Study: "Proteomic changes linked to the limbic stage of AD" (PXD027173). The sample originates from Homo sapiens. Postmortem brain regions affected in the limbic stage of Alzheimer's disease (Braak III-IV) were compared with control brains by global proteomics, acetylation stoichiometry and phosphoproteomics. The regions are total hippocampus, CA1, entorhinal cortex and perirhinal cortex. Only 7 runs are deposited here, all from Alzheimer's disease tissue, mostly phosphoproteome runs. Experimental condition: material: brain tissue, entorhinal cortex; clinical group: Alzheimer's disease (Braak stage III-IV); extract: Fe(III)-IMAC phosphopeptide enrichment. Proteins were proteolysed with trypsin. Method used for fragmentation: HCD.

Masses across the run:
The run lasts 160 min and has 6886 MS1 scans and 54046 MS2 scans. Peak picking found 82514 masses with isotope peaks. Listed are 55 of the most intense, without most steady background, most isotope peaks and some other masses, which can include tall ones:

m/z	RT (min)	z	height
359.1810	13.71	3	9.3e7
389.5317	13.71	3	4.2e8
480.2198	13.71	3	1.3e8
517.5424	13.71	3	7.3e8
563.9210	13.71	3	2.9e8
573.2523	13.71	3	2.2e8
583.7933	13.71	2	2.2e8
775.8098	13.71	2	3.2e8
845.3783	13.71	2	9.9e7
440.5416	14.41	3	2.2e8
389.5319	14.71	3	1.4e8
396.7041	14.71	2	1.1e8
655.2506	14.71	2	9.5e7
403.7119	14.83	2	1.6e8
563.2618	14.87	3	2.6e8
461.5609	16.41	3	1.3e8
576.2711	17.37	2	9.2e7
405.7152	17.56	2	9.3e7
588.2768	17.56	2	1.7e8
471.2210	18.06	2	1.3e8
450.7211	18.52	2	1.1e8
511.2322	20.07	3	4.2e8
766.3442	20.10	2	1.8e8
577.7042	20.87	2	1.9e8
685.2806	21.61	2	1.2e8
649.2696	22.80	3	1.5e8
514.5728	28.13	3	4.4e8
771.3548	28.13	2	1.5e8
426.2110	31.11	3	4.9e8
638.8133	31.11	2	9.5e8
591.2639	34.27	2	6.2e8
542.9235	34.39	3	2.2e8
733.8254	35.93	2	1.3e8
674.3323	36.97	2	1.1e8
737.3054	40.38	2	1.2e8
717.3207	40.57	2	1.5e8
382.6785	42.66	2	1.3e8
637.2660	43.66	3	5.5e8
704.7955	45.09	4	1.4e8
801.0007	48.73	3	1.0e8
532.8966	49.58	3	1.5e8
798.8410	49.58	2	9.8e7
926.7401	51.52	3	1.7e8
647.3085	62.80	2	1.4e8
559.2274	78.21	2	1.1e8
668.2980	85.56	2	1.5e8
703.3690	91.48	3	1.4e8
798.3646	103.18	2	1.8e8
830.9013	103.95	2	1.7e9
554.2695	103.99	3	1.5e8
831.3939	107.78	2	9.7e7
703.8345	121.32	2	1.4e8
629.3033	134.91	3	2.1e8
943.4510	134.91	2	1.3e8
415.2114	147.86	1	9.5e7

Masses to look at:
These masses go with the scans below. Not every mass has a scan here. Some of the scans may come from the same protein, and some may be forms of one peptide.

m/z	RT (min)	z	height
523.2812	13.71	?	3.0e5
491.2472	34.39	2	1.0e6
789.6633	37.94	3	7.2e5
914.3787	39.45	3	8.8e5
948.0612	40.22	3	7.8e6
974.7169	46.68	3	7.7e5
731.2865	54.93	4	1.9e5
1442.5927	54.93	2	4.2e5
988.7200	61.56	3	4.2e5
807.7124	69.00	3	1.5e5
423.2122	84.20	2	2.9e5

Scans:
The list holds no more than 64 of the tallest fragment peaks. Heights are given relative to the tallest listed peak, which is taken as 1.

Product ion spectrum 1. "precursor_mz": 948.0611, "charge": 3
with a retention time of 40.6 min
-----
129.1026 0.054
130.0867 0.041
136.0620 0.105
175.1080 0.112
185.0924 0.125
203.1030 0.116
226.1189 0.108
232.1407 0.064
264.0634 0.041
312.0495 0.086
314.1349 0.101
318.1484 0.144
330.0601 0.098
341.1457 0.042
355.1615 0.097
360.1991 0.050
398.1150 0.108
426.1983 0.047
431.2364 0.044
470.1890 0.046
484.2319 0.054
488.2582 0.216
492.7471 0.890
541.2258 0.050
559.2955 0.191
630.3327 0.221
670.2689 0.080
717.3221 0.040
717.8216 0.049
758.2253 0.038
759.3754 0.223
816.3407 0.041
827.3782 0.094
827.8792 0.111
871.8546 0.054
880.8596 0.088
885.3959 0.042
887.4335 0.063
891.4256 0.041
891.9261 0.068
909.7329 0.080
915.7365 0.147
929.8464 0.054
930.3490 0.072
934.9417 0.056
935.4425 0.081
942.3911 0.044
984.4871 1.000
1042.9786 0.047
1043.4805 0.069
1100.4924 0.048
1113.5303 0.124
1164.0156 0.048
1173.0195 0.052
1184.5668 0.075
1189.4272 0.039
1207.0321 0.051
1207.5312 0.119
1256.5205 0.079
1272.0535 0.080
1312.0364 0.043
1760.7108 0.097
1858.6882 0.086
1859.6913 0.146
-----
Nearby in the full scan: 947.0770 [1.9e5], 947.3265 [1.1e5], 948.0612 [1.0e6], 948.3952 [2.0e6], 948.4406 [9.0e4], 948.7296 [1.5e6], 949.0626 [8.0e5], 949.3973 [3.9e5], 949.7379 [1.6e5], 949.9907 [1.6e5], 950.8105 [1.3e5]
Possible identities: {"TTES[Phospho]GSDSESKPDQEAEPQEAAGAQGR": "50%", "TTESGS[Phospho]DSESKPDQEAEPQEAAGAQGR": "45%"}
Positional isomers that this scan does not fully resolve.
Explained peaks under the best match:
  232.1407 y2
  360.1991 y3
  431.2364 y4
  488.2582 y5
  559.2955 y6
  630.3327 y7
  759.3754 y8
  887.4335 y9
  984.4871 y10
  492.7471 y10++
  1113.5303 y11
  1184.5668 y12
  827.3782 y16++
  891.4256 y17++
  934.9417 y18++
  1042.9786 y20++
  1100.4924 y21++
  203.1030 b2
  758.2253 b7
  1189.4272 b11
  1858.6882 b17
  929.8464 b17++
  484.2319 y10-NH3++
  1164.0156 y23-NH3++
  1207.0321 y24-H3PO4++
  1312.0364 y25-NH3++
  185.0924 b2-H2O
  314.1349 b3-H2O
  816.3407 b16-H3PO4++
  1760.7108 b17-H3PO4
  880.8596 b17-H3PO4++
  175.1080 a2
  942.3911 parent-NH3+++
  226.1189 int PQ
  341.1457 int PDQ
  355.1615 int EPQ
  426.1983 int AEPQ
  470.1890 int PDQE
  541.2258 int PDQEA
  670.2689 int PDQEAE
  827.8792 y16++ isotope
  891.9261 y17++ isotope
  930.3490 b17++ isotope
  935.4425 y18++ isotope
  1043.4805 y20++ isotope
  1207.5312 y24-H3PO4++ isotope
  1859.6913 b17 isotope

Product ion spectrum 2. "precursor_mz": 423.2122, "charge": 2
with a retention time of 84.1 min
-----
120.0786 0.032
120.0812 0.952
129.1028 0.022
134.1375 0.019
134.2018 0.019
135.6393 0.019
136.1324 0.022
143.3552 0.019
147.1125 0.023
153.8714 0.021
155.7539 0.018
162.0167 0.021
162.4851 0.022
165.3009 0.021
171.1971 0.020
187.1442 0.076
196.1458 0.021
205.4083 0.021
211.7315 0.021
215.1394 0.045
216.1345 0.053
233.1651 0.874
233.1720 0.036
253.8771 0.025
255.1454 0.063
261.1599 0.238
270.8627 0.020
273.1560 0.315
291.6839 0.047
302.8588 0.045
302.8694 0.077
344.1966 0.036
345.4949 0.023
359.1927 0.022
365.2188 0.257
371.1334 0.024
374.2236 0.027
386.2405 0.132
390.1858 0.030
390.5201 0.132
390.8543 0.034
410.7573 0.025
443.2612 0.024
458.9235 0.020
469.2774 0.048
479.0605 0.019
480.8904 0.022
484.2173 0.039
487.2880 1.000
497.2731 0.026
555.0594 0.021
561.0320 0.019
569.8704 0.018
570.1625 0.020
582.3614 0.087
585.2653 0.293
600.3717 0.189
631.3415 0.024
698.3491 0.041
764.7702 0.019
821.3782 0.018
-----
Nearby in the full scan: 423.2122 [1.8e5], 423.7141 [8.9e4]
Possible identities: {"FLTLGS[Phospho]K": "99%"}
Explained peaks:
  147.1125 y1
  371.1334 y3
  484.2173 y4
  585.2653 y5
  698.3491 y6
  261.1599 b2
  129.1028 y1-H2O
  216.1345 y2-H3PO4
  273.1560 y3-H3PO4
  386.2405 y4-H3PO4
  487.2880 y5-H3PO4
  600.3717 y6-H3PO4
  344.1966 b3-H2O
  233.1651 a2
  374.2236 parent-H3PO4++
  187.1442 int LT-CO
  215.1394 int LT
  120.0812 Imm-F

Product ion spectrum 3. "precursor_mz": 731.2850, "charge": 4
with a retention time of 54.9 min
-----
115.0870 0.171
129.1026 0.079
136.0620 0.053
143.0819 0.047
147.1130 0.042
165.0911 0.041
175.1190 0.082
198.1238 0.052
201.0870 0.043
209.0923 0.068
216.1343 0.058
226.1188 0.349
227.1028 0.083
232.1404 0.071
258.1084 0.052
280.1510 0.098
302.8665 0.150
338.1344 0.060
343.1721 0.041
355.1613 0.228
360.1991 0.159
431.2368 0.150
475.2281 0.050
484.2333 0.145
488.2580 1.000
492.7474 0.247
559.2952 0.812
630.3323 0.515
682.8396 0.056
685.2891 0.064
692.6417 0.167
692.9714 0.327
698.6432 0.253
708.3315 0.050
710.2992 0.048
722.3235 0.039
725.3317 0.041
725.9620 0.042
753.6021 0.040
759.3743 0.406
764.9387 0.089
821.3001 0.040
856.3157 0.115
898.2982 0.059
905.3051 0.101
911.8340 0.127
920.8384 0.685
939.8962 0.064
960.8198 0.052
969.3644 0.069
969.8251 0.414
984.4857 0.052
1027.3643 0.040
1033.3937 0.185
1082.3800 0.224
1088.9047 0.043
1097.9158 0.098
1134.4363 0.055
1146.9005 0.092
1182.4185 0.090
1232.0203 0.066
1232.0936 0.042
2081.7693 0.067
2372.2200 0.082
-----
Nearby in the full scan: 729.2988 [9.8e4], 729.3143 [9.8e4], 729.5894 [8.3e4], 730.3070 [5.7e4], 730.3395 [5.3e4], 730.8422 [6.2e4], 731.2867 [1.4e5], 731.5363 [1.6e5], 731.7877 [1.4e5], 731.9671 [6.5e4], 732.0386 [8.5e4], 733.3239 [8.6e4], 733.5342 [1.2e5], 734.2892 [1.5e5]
Possible identities: {"T[Phospho]TESGSDSES[Phospho]KPDQEAEPQEAAGAQGR": "10%", "T[Phospho]TESGSDS[Phospho]ESKPDQEAEPQEAAGAQGR": "10%", "T[Phospho]TES[Phospho]GSDSESKPDQEAEPQEAAGAQGR": "10%", "TTES[Phospho]GSDSES[Phospho]KPDQEAEPQEAAGAQGR": "10%"}
Positional isomers that this scan does not fully resolve.
Explained peaks under the best match:
  175.1190 y1
  232.1404 y2
  360.1991 y3
  431.2368 y4
  488.2580 y5
  559.2952 y6
  280.1510 y6++
  630.3323 y7
  759.3743 y8
  984.4857 y10
  492.7474 y10++
  905.3051 b16++
  969.8251 b17++
  1082.3800 b19++
  1146.9005 b20++
  1182.4185 b21++
  343.1721 y3-NH3
  484.2333 y10-NH3++
  856.3157 b16-H3PO4++
  920.8384 b17-H3PO4++
  960.8198 b17-H2O++
  969.3644 b18-H3PO4++
  1033.3937 b19-H3PO4++
  1097.9158 b20-H3PO4++
  115.0870 int AA-CO
  143.0819 int AA
  198.1238 int PQ-CO
  201.0870 int EA
  209.0923 int EP-H2O
  226.1188 int PQ
  227.1028 int EP
  258.1084 int QE
  355.1613 int EPQ

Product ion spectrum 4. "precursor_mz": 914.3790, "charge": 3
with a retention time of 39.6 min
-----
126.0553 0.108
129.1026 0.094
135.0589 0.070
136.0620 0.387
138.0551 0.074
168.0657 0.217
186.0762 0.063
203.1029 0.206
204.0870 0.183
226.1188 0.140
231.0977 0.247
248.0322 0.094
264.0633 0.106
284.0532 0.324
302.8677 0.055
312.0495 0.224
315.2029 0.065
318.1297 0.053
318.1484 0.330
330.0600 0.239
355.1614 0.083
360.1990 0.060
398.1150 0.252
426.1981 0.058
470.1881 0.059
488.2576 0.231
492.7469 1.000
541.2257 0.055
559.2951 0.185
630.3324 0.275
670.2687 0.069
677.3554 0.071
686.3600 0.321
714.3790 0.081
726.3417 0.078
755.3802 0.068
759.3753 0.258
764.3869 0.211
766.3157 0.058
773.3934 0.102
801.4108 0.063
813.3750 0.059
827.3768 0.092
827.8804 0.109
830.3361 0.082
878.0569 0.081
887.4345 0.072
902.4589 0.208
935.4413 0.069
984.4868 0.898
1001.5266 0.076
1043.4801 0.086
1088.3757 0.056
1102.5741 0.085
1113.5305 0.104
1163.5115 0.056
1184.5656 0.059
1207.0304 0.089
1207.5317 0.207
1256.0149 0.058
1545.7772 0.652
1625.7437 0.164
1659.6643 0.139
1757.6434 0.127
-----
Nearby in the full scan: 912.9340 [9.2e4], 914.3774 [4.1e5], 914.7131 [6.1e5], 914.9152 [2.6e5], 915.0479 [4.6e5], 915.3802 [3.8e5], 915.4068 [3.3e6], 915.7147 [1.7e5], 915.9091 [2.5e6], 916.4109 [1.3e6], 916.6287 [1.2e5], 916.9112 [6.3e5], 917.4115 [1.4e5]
Possible identities: {"TESGS[Phospho]DSESKPDQEAEPQEAAGAQGR": "35%", "TESGSDS[Phospho]ESKPDQEAEPQEAAGAQGR": "30%", "TESGSDSES[Phospho]KPDQEAEPQEAAGAQGR": "25%"}
Positional isomers that this scan does not fully resolve.
Explained peaks under the best match:
  360.1990 y3
  488.2576 y5
  559.2951 y6
  630.3324 y7
  759.3753 y8
  887.4345 y9
  984.4868 y10
  492.7469 y10++
  1113.5305 y11
  1184.5656 y12
  827.3768 y16++
  1256.0149 y24++
  231.0977 b2
  318.1297 b3
  1088.3757 b10
  1757.6434 b16
  1163.5115 y23-H3PO4++
  1207.0304 y24-H3PO4++
  1659.6643 b16-H3PO4
  830.3361 b16-H3PO4++
  203.1029 a2
  226.1188 int PQ
  355.1614 int EPQ
  426.1981 int AEPQ
  470.1881 int PDQE
  541.2257 int PDQEA
  670.2687 int PDQEAE
  827.8804 y16++ isotope
  1207.5317 y24-H3PO4++ isotope

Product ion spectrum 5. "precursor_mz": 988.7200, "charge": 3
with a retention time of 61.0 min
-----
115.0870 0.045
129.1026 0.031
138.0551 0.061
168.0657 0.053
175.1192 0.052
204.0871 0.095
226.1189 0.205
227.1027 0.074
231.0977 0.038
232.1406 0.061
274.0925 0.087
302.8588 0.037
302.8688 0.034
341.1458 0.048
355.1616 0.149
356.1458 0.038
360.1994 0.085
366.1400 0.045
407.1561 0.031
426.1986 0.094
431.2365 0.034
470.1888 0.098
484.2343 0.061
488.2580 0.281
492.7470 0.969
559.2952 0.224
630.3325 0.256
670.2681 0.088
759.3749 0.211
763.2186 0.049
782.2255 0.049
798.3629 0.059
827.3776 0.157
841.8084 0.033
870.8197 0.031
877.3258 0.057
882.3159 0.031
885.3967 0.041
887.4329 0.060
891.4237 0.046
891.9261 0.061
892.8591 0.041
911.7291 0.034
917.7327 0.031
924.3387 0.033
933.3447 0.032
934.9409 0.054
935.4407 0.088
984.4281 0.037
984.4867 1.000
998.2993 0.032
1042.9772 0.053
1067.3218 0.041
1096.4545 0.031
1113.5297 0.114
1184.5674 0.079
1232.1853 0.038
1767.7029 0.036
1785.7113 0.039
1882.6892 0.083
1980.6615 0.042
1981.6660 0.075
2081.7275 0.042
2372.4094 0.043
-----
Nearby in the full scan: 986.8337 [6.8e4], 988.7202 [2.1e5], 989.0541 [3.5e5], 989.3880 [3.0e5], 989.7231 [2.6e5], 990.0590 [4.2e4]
Possible identities: {"[Acetyl]-T[Phospho]TES[Phospho]GSDSESKPDQEAEPQEAAGAQGR": "25%", "[Acetyl]-TT[Phospho]ES[Phospho]GSDSESKPDQEAEPQEAAGAQGR": "20%", "[Acetyl]-T[Phospho]TESGS[Phospho]DSESKPDQEAEPQEAAGAQGR": "20%", "[Acetyl]-TT[Phospho]ESGS[Phospho]DSESKPDQEAEPQEAAGAQGR": "20%"}
Positional isomers that this scan does not fully resolve.
Explained peaks under the best match:
  175.1192 y1
  232.1406 y2
  360.1994 y3
  431.2365 y4
  488.2580 y5
  559.2952 y6
  630.3325 y7
  759.3749 y8
  887.4329 y9
  984.4867 y10
  492.7470 y10++
  1113.5297 y11
  1184.5674 y12
  827.3776 y16++
  891.4237 y17++
  934.9409 y18++
  1042.9772 y20++
  1980.6615 b17
  484.2343 y10-NH3++
  227.1027 b2-H3PO4
  356.1458 b3-H3PO4
  782.2255 b7-H3PO4
  998.2993 b9-H3PO4
  841.8084 b15-H3PO4++
  877.3258 b16-H3PO4++
  1882.6892 b17-H3PO4
  226.1189 int PQ
  231.0977 int TE
  341.1458 int PDQ
  355.1616 int EPQ
  426.1986 int AEPQ
  470.1888 int PDQE
  670.2681 int PDQEAE
  891.9261 y17++ isotope
  935.4407 y18++ isotope
  1981.6660 b17 isotope

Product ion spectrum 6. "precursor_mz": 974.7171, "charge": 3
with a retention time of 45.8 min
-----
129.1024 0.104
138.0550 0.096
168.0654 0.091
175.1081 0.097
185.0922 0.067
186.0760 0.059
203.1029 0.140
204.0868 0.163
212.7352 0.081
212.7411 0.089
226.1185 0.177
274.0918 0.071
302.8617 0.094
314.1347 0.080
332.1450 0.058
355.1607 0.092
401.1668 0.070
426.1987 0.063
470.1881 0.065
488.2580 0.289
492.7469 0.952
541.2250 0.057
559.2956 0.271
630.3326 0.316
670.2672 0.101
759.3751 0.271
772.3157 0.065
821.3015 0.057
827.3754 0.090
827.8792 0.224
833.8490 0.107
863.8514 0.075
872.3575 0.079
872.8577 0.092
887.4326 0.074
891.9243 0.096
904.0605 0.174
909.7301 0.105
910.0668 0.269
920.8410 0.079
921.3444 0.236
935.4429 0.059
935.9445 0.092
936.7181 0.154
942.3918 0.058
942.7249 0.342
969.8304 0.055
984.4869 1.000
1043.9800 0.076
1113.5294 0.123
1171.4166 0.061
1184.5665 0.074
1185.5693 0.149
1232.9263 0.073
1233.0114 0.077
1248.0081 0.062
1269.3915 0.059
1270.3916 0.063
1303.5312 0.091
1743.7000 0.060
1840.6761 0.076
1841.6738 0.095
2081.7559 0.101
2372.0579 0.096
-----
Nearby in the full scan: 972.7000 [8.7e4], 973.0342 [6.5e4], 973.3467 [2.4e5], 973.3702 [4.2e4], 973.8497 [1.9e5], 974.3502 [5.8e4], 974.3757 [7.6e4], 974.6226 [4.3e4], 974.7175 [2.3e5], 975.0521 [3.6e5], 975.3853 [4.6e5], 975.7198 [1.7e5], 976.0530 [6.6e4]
Possible identities: {"TTESGS[Phospho]DS[Phospho]ESKPDQEAEPQEAAGAQGR": "25%", "TTESGSDS[Phospho]ES[Phospho]KPDQEAEPQEAAGAQGR": "15%", "TTESGS[Phospho]DSES[Phospho]KPDQEAEPQEAAGAQGR": "15%", "TTES[Phospho]GS[Phospho]DSESKPDQEAEPQEAAGAQGR": "15%"}
Positional isomers that this scan does not fully resolve.
Explained peaks under the best match:
  488.2580 y5
  559.2956 y6
  630.3326 y7
  759.3751 y8
  887.4326 y9
  984.4869 y10
  492.7469 y10++
  1113.5294 y11
  1184.5665 y12
  827.3754 y16++
  203.1029 b2
  332.1450 b3
  1269.3915 b11
  969.8304 b17++
  185.0922 b2-H2O
  314.1347 b3-H2O
  401.1668 b4-H2O
  1171.4166 b11-H3PO4
  1840.6761 b17-H3PO4
  920.8410 b17-H3PO4++
  175.1081 a2
  226.1185 int PQ
  355.1607 int EPQ
  426.1987 int AEPQ
  470.1881 int PDQE
  541.2250 int PDQEA
  670.2672 int PDQEAE
  1270.3916 b11 isotope
  1841.6738 b17-H3PO4 isotope

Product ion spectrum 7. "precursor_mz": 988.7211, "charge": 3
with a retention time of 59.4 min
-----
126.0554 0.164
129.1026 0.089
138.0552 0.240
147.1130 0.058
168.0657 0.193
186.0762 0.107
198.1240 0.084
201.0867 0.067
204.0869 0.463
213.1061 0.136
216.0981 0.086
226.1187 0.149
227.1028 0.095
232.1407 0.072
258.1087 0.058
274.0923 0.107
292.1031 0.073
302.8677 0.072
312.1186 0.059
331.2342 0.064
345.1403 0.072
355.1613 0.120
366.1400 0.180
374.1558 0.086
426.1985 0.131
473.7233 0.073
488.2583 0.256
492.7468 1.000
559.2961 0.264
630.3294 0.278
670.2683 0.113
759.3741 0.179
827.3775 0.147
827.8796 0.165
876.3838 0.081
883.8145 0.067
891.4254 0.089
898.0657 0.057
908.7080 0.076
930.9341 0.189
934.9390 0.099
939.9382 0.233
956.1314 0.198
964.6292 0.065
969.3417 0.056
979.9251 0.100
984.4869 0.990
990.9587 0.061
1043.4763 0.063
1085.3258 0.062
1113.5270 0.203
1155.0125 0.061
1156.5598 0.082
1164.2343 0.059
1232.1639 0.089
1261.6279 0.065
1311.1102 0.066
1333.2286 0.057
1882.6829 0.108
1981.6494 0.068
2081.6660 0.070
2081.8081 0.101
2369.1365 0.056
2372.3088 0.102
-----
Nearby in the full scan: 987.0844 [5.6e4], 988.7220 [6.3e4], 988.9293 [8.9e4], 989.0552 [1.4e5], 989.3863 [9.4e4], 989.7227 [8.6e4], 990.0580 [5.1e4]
Possible identities: {"[Acetyl]-TTES[Phospho]GS[Phospho]DSESKPDQEAEPQEAAGAQGR": "30%", "[Acetyl]-TTES[Phospho]GSDS[Phospho]ESKPDQEAEPQEAAGAQGR": "25%", "[Acetyl]-TTESGS[Phospho]DS[Phospho]ESKPDQEAEPQEAAGAQGR": "20%"}
Positional isomers that this scan does not fully resolve.
Explained peaks under the best match:
  232.1407 y2
  488.2583 y5
  559.2961 y6
  630.3294 y7
  759.3741 y8
  984.4869 y10
  492.7468 y10++
  1113.5270 y11
  827.3775 y16++
  891.4254 y17++
  934.9390 y18++
  374.1558 b3
  227.1028 b2-H2O
  1085.3258 b10-H3PO4
  1882.6829 b17-H3PO4
  198.1240 int PQ-CO
  201.0867 int EA
  226.1187 int PQ
  258.1087 int QE
  355.1613 int EPQ
  426.1985 int AEPQ
  670.2683 int PDQEAE
  827.8796 y16++ isotope

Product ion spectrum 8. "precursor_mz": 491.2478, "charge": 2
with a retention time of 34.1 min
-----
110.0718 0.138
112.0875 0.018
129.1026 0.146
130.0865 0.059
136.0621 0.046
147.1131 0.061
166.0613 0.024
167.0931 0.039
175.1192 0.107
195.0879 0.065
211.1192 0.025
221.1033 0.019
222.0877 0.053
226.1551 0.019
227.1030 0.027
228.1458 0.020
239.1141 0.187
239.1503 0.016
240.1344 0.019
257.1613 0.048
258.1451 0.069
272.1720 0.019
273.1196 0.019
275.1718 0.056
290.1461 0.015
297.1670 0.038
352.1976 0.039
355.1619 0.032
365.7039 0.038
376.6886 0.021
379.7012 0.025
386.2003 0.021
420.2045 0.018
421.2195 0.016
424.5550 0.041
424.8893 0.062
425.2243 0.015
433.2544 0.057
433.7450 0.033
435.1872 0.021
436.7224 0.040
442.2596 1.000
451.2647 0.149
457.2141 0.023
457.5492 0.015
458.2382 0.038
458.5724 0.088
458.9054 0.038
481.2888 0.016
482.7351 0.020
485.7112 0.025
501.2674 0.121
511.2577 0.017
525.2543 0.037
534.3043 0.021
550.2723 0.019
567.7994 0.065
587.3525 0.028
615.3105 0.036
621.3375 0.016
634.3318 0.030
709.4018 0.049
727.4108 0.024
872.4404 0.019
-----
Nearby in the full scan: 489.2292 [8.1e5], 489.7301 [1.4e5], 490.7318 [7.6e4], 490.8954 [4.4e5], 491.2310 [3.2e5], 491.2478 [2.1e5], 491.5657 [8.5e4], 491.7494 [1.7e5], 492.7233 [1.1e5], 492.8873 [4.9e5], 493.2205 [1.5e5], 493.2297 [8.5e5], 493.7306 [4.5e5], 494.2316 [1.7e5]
Possible identities: {"RAS[Phospho]ALIDR": "95%"}
Explained peaks:
  175.1192 y1
  290.1461 y2
  587.3525 y5
  228.1458 b2
  273.1196 y2-NH3
  386.2003 y3-NH3
  727.4108 y7-H3PO4
  211.1192 b2-NH3
  297.1670 b3-H3PO4
  481.2888 b5-H3PO4
  709.4018 b7-H3PO4
  442.2596 parent-H3PO4++
  482.7351 parent-NH3++
  112.0875 Imm-R-NH3

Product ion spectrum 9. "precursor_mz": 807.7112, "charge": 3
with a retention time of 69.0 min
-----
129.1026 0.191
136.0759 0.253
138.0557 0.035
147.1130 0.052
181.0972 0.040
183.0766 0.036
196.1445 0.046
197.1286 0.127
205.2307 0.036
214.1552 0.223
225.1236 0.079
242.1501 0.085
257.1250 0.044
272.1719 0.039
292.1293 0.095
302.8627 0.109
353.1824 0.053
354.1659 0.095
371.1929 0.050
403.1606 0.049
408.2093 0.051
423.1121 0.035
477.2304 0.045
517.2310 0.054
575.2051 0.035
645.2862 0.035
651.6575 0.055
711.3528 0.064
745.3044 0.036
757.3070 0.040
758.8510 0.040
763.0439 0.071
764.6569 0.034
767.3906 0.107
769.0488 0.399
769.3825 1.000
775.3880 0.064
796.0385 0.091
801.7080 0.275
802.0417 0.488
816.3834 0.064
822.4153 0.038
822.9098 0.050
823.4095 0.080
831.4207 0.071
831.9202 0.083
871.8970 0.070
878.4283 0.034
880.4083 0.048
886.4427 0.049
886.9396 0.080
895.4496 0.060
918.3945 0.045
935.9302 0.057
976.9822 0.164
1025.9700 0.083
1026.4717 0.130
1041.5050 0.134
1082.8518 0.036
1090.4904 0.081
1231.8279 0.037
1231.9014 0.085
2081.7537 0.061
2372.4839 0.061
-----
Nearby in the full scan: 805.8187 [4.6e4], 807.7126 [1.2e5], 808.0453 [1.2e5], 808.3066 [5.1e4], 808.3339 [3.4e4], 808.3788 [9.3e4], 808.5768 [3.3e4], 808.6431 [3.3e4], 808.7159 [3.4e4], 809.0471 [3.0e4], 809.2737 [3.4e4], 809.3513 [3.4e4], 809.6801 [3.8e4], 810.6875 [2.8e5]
Possible identities: {"QLEYQQLEDDKLSQKS[Phospho]SSSK": "75%", "QLEYQQLEDDKLSQKSS[Phospho]SSK": "5%"}
Positional isomers that this scan does not fully resolve.
Explained peaks under the best match:
  147.1130 y1
  408.2093 y4
  575.2051 y5
  918.3945 y8
  816.3834 y14++
  880.4083 y15++
  1025.9700 y17++
  1090.4904 y18++
  242.1501 b2
  371.1929 b3
  129.1026 y1-H2O
  477.2304 y5-H3PO4
  767.3906 y14-H3PO4++
  831.4207 y15-H3PO4++
  871.8970 y15-NH3++
  895.4496 y16-H3PO4++
  935.9302 y16-NH3++
  976.9822 y17-H3PO4++
  1041.5050 y18-H3PO4++
  225.1236 b2-NH3
  353.1824 b3-H2O
  354.1659 b3-NH3
  517.2310 b4-NH3
  645.2862 b5-NH3
  214.1552 a2
  801.7080 parent-H2O+++
  802.0417 parent-NH3+++
  257.1250 int QQ
  292.1293 int YQ
  136.0759 Imm-Y
  831.9202 y15-H3PO4++ isotope
  1026.4717 y17++ isotope

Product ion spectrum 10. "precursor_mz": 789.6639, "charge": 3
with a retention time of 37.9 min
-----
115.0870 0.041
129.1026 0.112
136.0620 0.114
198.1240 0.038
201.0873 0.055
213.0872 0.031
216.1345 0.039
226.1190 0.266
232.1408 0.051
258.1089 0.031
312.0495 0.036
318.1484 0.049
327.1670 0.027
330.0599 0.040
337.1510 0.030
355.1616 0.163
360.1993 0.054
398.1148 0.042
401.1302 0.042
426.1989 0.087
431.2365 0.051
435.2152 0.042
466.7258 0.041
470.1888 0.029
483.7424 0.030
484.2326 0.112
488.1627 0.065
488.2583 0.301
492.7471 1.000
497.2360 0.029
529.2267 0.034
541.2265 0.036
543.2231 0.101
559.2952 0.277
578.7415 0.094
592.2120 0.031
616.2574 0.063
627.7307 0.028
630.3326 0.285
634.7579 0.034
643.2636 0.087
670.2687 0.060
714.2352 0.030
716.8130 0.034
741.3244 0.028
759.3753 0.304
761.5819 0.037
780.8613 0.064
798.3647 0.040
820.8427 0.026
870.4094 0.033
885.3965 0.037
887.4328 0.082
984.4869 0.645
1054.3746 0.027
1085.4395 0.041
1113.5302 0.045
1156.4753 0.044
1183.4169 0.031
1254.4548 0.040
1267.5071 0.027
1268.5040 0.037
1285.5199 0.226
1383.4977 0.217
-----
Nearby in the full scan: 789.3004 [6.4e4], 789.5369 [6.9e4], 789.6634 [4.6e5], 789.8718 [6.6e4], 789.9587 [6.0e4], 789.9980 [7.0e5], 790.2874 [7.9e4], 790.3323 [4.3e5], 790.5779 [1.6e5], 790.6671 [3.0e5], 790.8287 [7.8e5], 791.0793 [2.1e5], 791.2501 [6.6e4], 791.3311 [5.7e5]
Possible identities: {"S[Phospho]DSESKPDQEAEPQEAAGAQGR": "50%", "SDS[Phospho]ESKPDQEAEPQEAAGAQGR": "30%", "SDSES[Phospho]KPDQEAEPQEAAGAQGR": "15%"}
Positional isomers that this scan does not fully resolve.
Explained peaks under the best match:
  232.1408 y2
  360.1993 y3
  431.2365 y4
  488.2583 y5
  559.2952 y6
  630.3326 y7
  759.3753 y8
  887.4328 y9
  984.4869 y10
  492.7471 y10++
  1113.5302 y11
  714.2352 b6
  1054.3746 b9
  1183.4169 b10
  592.2120 b10++
  1254.4548 b11
  627.7307 b11++
  1383.4977 b12
  870.4094 y9-NH3
  435.2152 y9-H2O++
  483.7424 y10-H2O++
  484.2326 y10-NH3++
  401.1302 b4-H3PO4
  488.1627 b5-H3PO4
  616.2574 b6-H3PO4
  1085.4395 b10-H3PO4
  543.2231 b10-H3PO4++
  1156.4753 b11-H3PO4
  578.7415 b11-H3PO4++
  1285.5199 b12-H3PO4
  643.2636 b12-H3PO4++
  198.1240 int PQ-CO
  201.0873 int EA
  213.0872 int PD
  216.1345 int SK
  226.1190 int PQ
  258.1089 int QE
  337.1510 int EPQ-H2O
  355.1616 int EPQ
  426.1989 int AEPQ
  470.1888 int PDQE
  497.2360 int PQEAA
  541.2265 int PDQEA
  670.2687 int PDQEAE

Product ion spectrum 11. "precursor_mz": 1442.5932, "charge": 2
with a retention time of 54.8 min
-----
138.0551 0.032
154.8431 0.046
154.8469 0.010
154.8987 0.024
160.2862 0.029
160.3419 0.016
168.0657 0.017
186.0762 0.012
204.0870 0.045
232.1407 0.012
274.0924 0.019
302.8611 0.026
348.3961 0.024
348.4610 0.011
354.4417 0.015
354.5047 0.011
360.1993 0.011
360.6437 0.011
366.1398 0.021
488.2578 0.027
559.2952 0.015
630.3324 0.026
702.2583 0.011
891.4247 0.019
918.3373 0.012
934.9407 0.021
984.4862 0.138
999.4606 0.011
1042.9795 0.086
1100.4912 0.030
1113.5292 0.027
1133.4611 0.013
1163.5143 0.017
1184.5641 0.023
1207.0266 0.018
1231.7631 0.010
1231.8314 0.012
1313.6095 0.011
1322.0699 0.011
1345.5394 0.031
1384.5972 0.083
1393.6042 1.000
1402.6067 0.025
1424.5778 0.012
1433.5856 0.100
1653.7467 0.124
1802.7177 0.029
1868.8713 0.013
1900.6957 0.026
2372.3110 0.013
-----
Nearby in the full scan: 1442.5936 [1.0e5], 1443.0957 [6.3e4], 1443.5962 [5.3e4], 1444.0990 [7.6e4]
Possible identities: {"[Acetyl]-TTESGS[Phospho]DSESKPDQEAEPQEAAGAQGR": "80%", "[Acetyl]-TTES[Phospho]GSDSESKPDQEAEPQEAAGAQGR": "15%"}
Positional isomers that this scan does not fully resolve.
Explained peaks under the best match:
  232.1407 y2
  360.1993 y3
  488.2578 y5
  559.2952 y6
  630.3324 y7
  984.4862 y10
  1113.5292 y11
  1184.5641 y12
  1313.6095 y13
  1653.7467 y16
  891.4247 y17++
  1868.8713 y18
  934.9407 y18++
  999.4606 y19++
  1042.9795 y20++
  1100.4912 y21++
  1900.6957 b17
  1163.5143 y23-H3PO4++
  1207.0266 y24-H3PO4++
  1322.0699 y26-H3PO4++
  702.2583 b7-H3PO4
  918.3373 b9-H3PO4
  1133.4611 b11-H3PO4
  1345.5394 b13-H3PO4
  1802.7177 b17-H3PO4
  1393.6042 parent-H3PO4++
  1433.5856 parent-H2O++

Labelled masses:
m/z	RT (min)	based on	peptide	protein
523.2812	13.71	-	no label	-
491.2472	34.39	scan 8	RAS[Phospho]ALIDR	EPB41L3
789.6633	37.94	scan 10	S[Phospho]DSESKPDQEAEPQEAAGAQGR (site uncertain)	EPB41L3
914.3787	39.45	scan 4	TESGS[Phospho]DSESKPDQEAEPQEAAGAQGR (site uncertain)	EPB41L3
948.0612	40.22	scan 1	TTES[Phospho]GSDSESKPDQEAEPQEAAGAQGR (site uncertain)	EPB41L3
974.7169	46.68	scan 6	TTESGS[Phospho]DS[Phospho]ESKPDQEAEPQEAAGAQGR (only a guess)	EPB41L3, if the peptide is right
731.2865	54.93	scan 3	T[Phospho]TESGSDSES[Phospho]KPDQEAEPQEAAGAQGR (only a guess)	EPB41L3, if the peptide is right
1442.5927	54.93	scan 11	[Acetyl]-TTESGS[Phospho]DSESKPDQEAEPQEAAGAQGR (site uncertain)	EPB41L3
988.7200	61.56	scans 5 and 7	[Acetyl]-TTES[Phospho]GS[Phospho]DSESKPDQEAEPQEAAGAQGR (only a guess)	EPB41L3, if the peptide is right
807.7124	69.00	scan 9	QLEYQQLEDDKLSQKS[Phospho]SSSK (uncertain)	EPB41L3, if the peptide is right
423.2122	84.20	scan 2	FLTLGS[Phospho]K	EPB41L3 (or a close relative)

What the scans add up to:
- Scans 1, 2, 4, 5, 8, 10 and 11: 5 peptides of Band 4.1-like protein 3 (EPB41L3, Q9Y2J2). These scans cover residues 2-28, 399-405 and 418-425 of its 1087 residues. 1 of the peptides could also come from a close relative. Scans 3, 6, 7 and 9 may belong here too.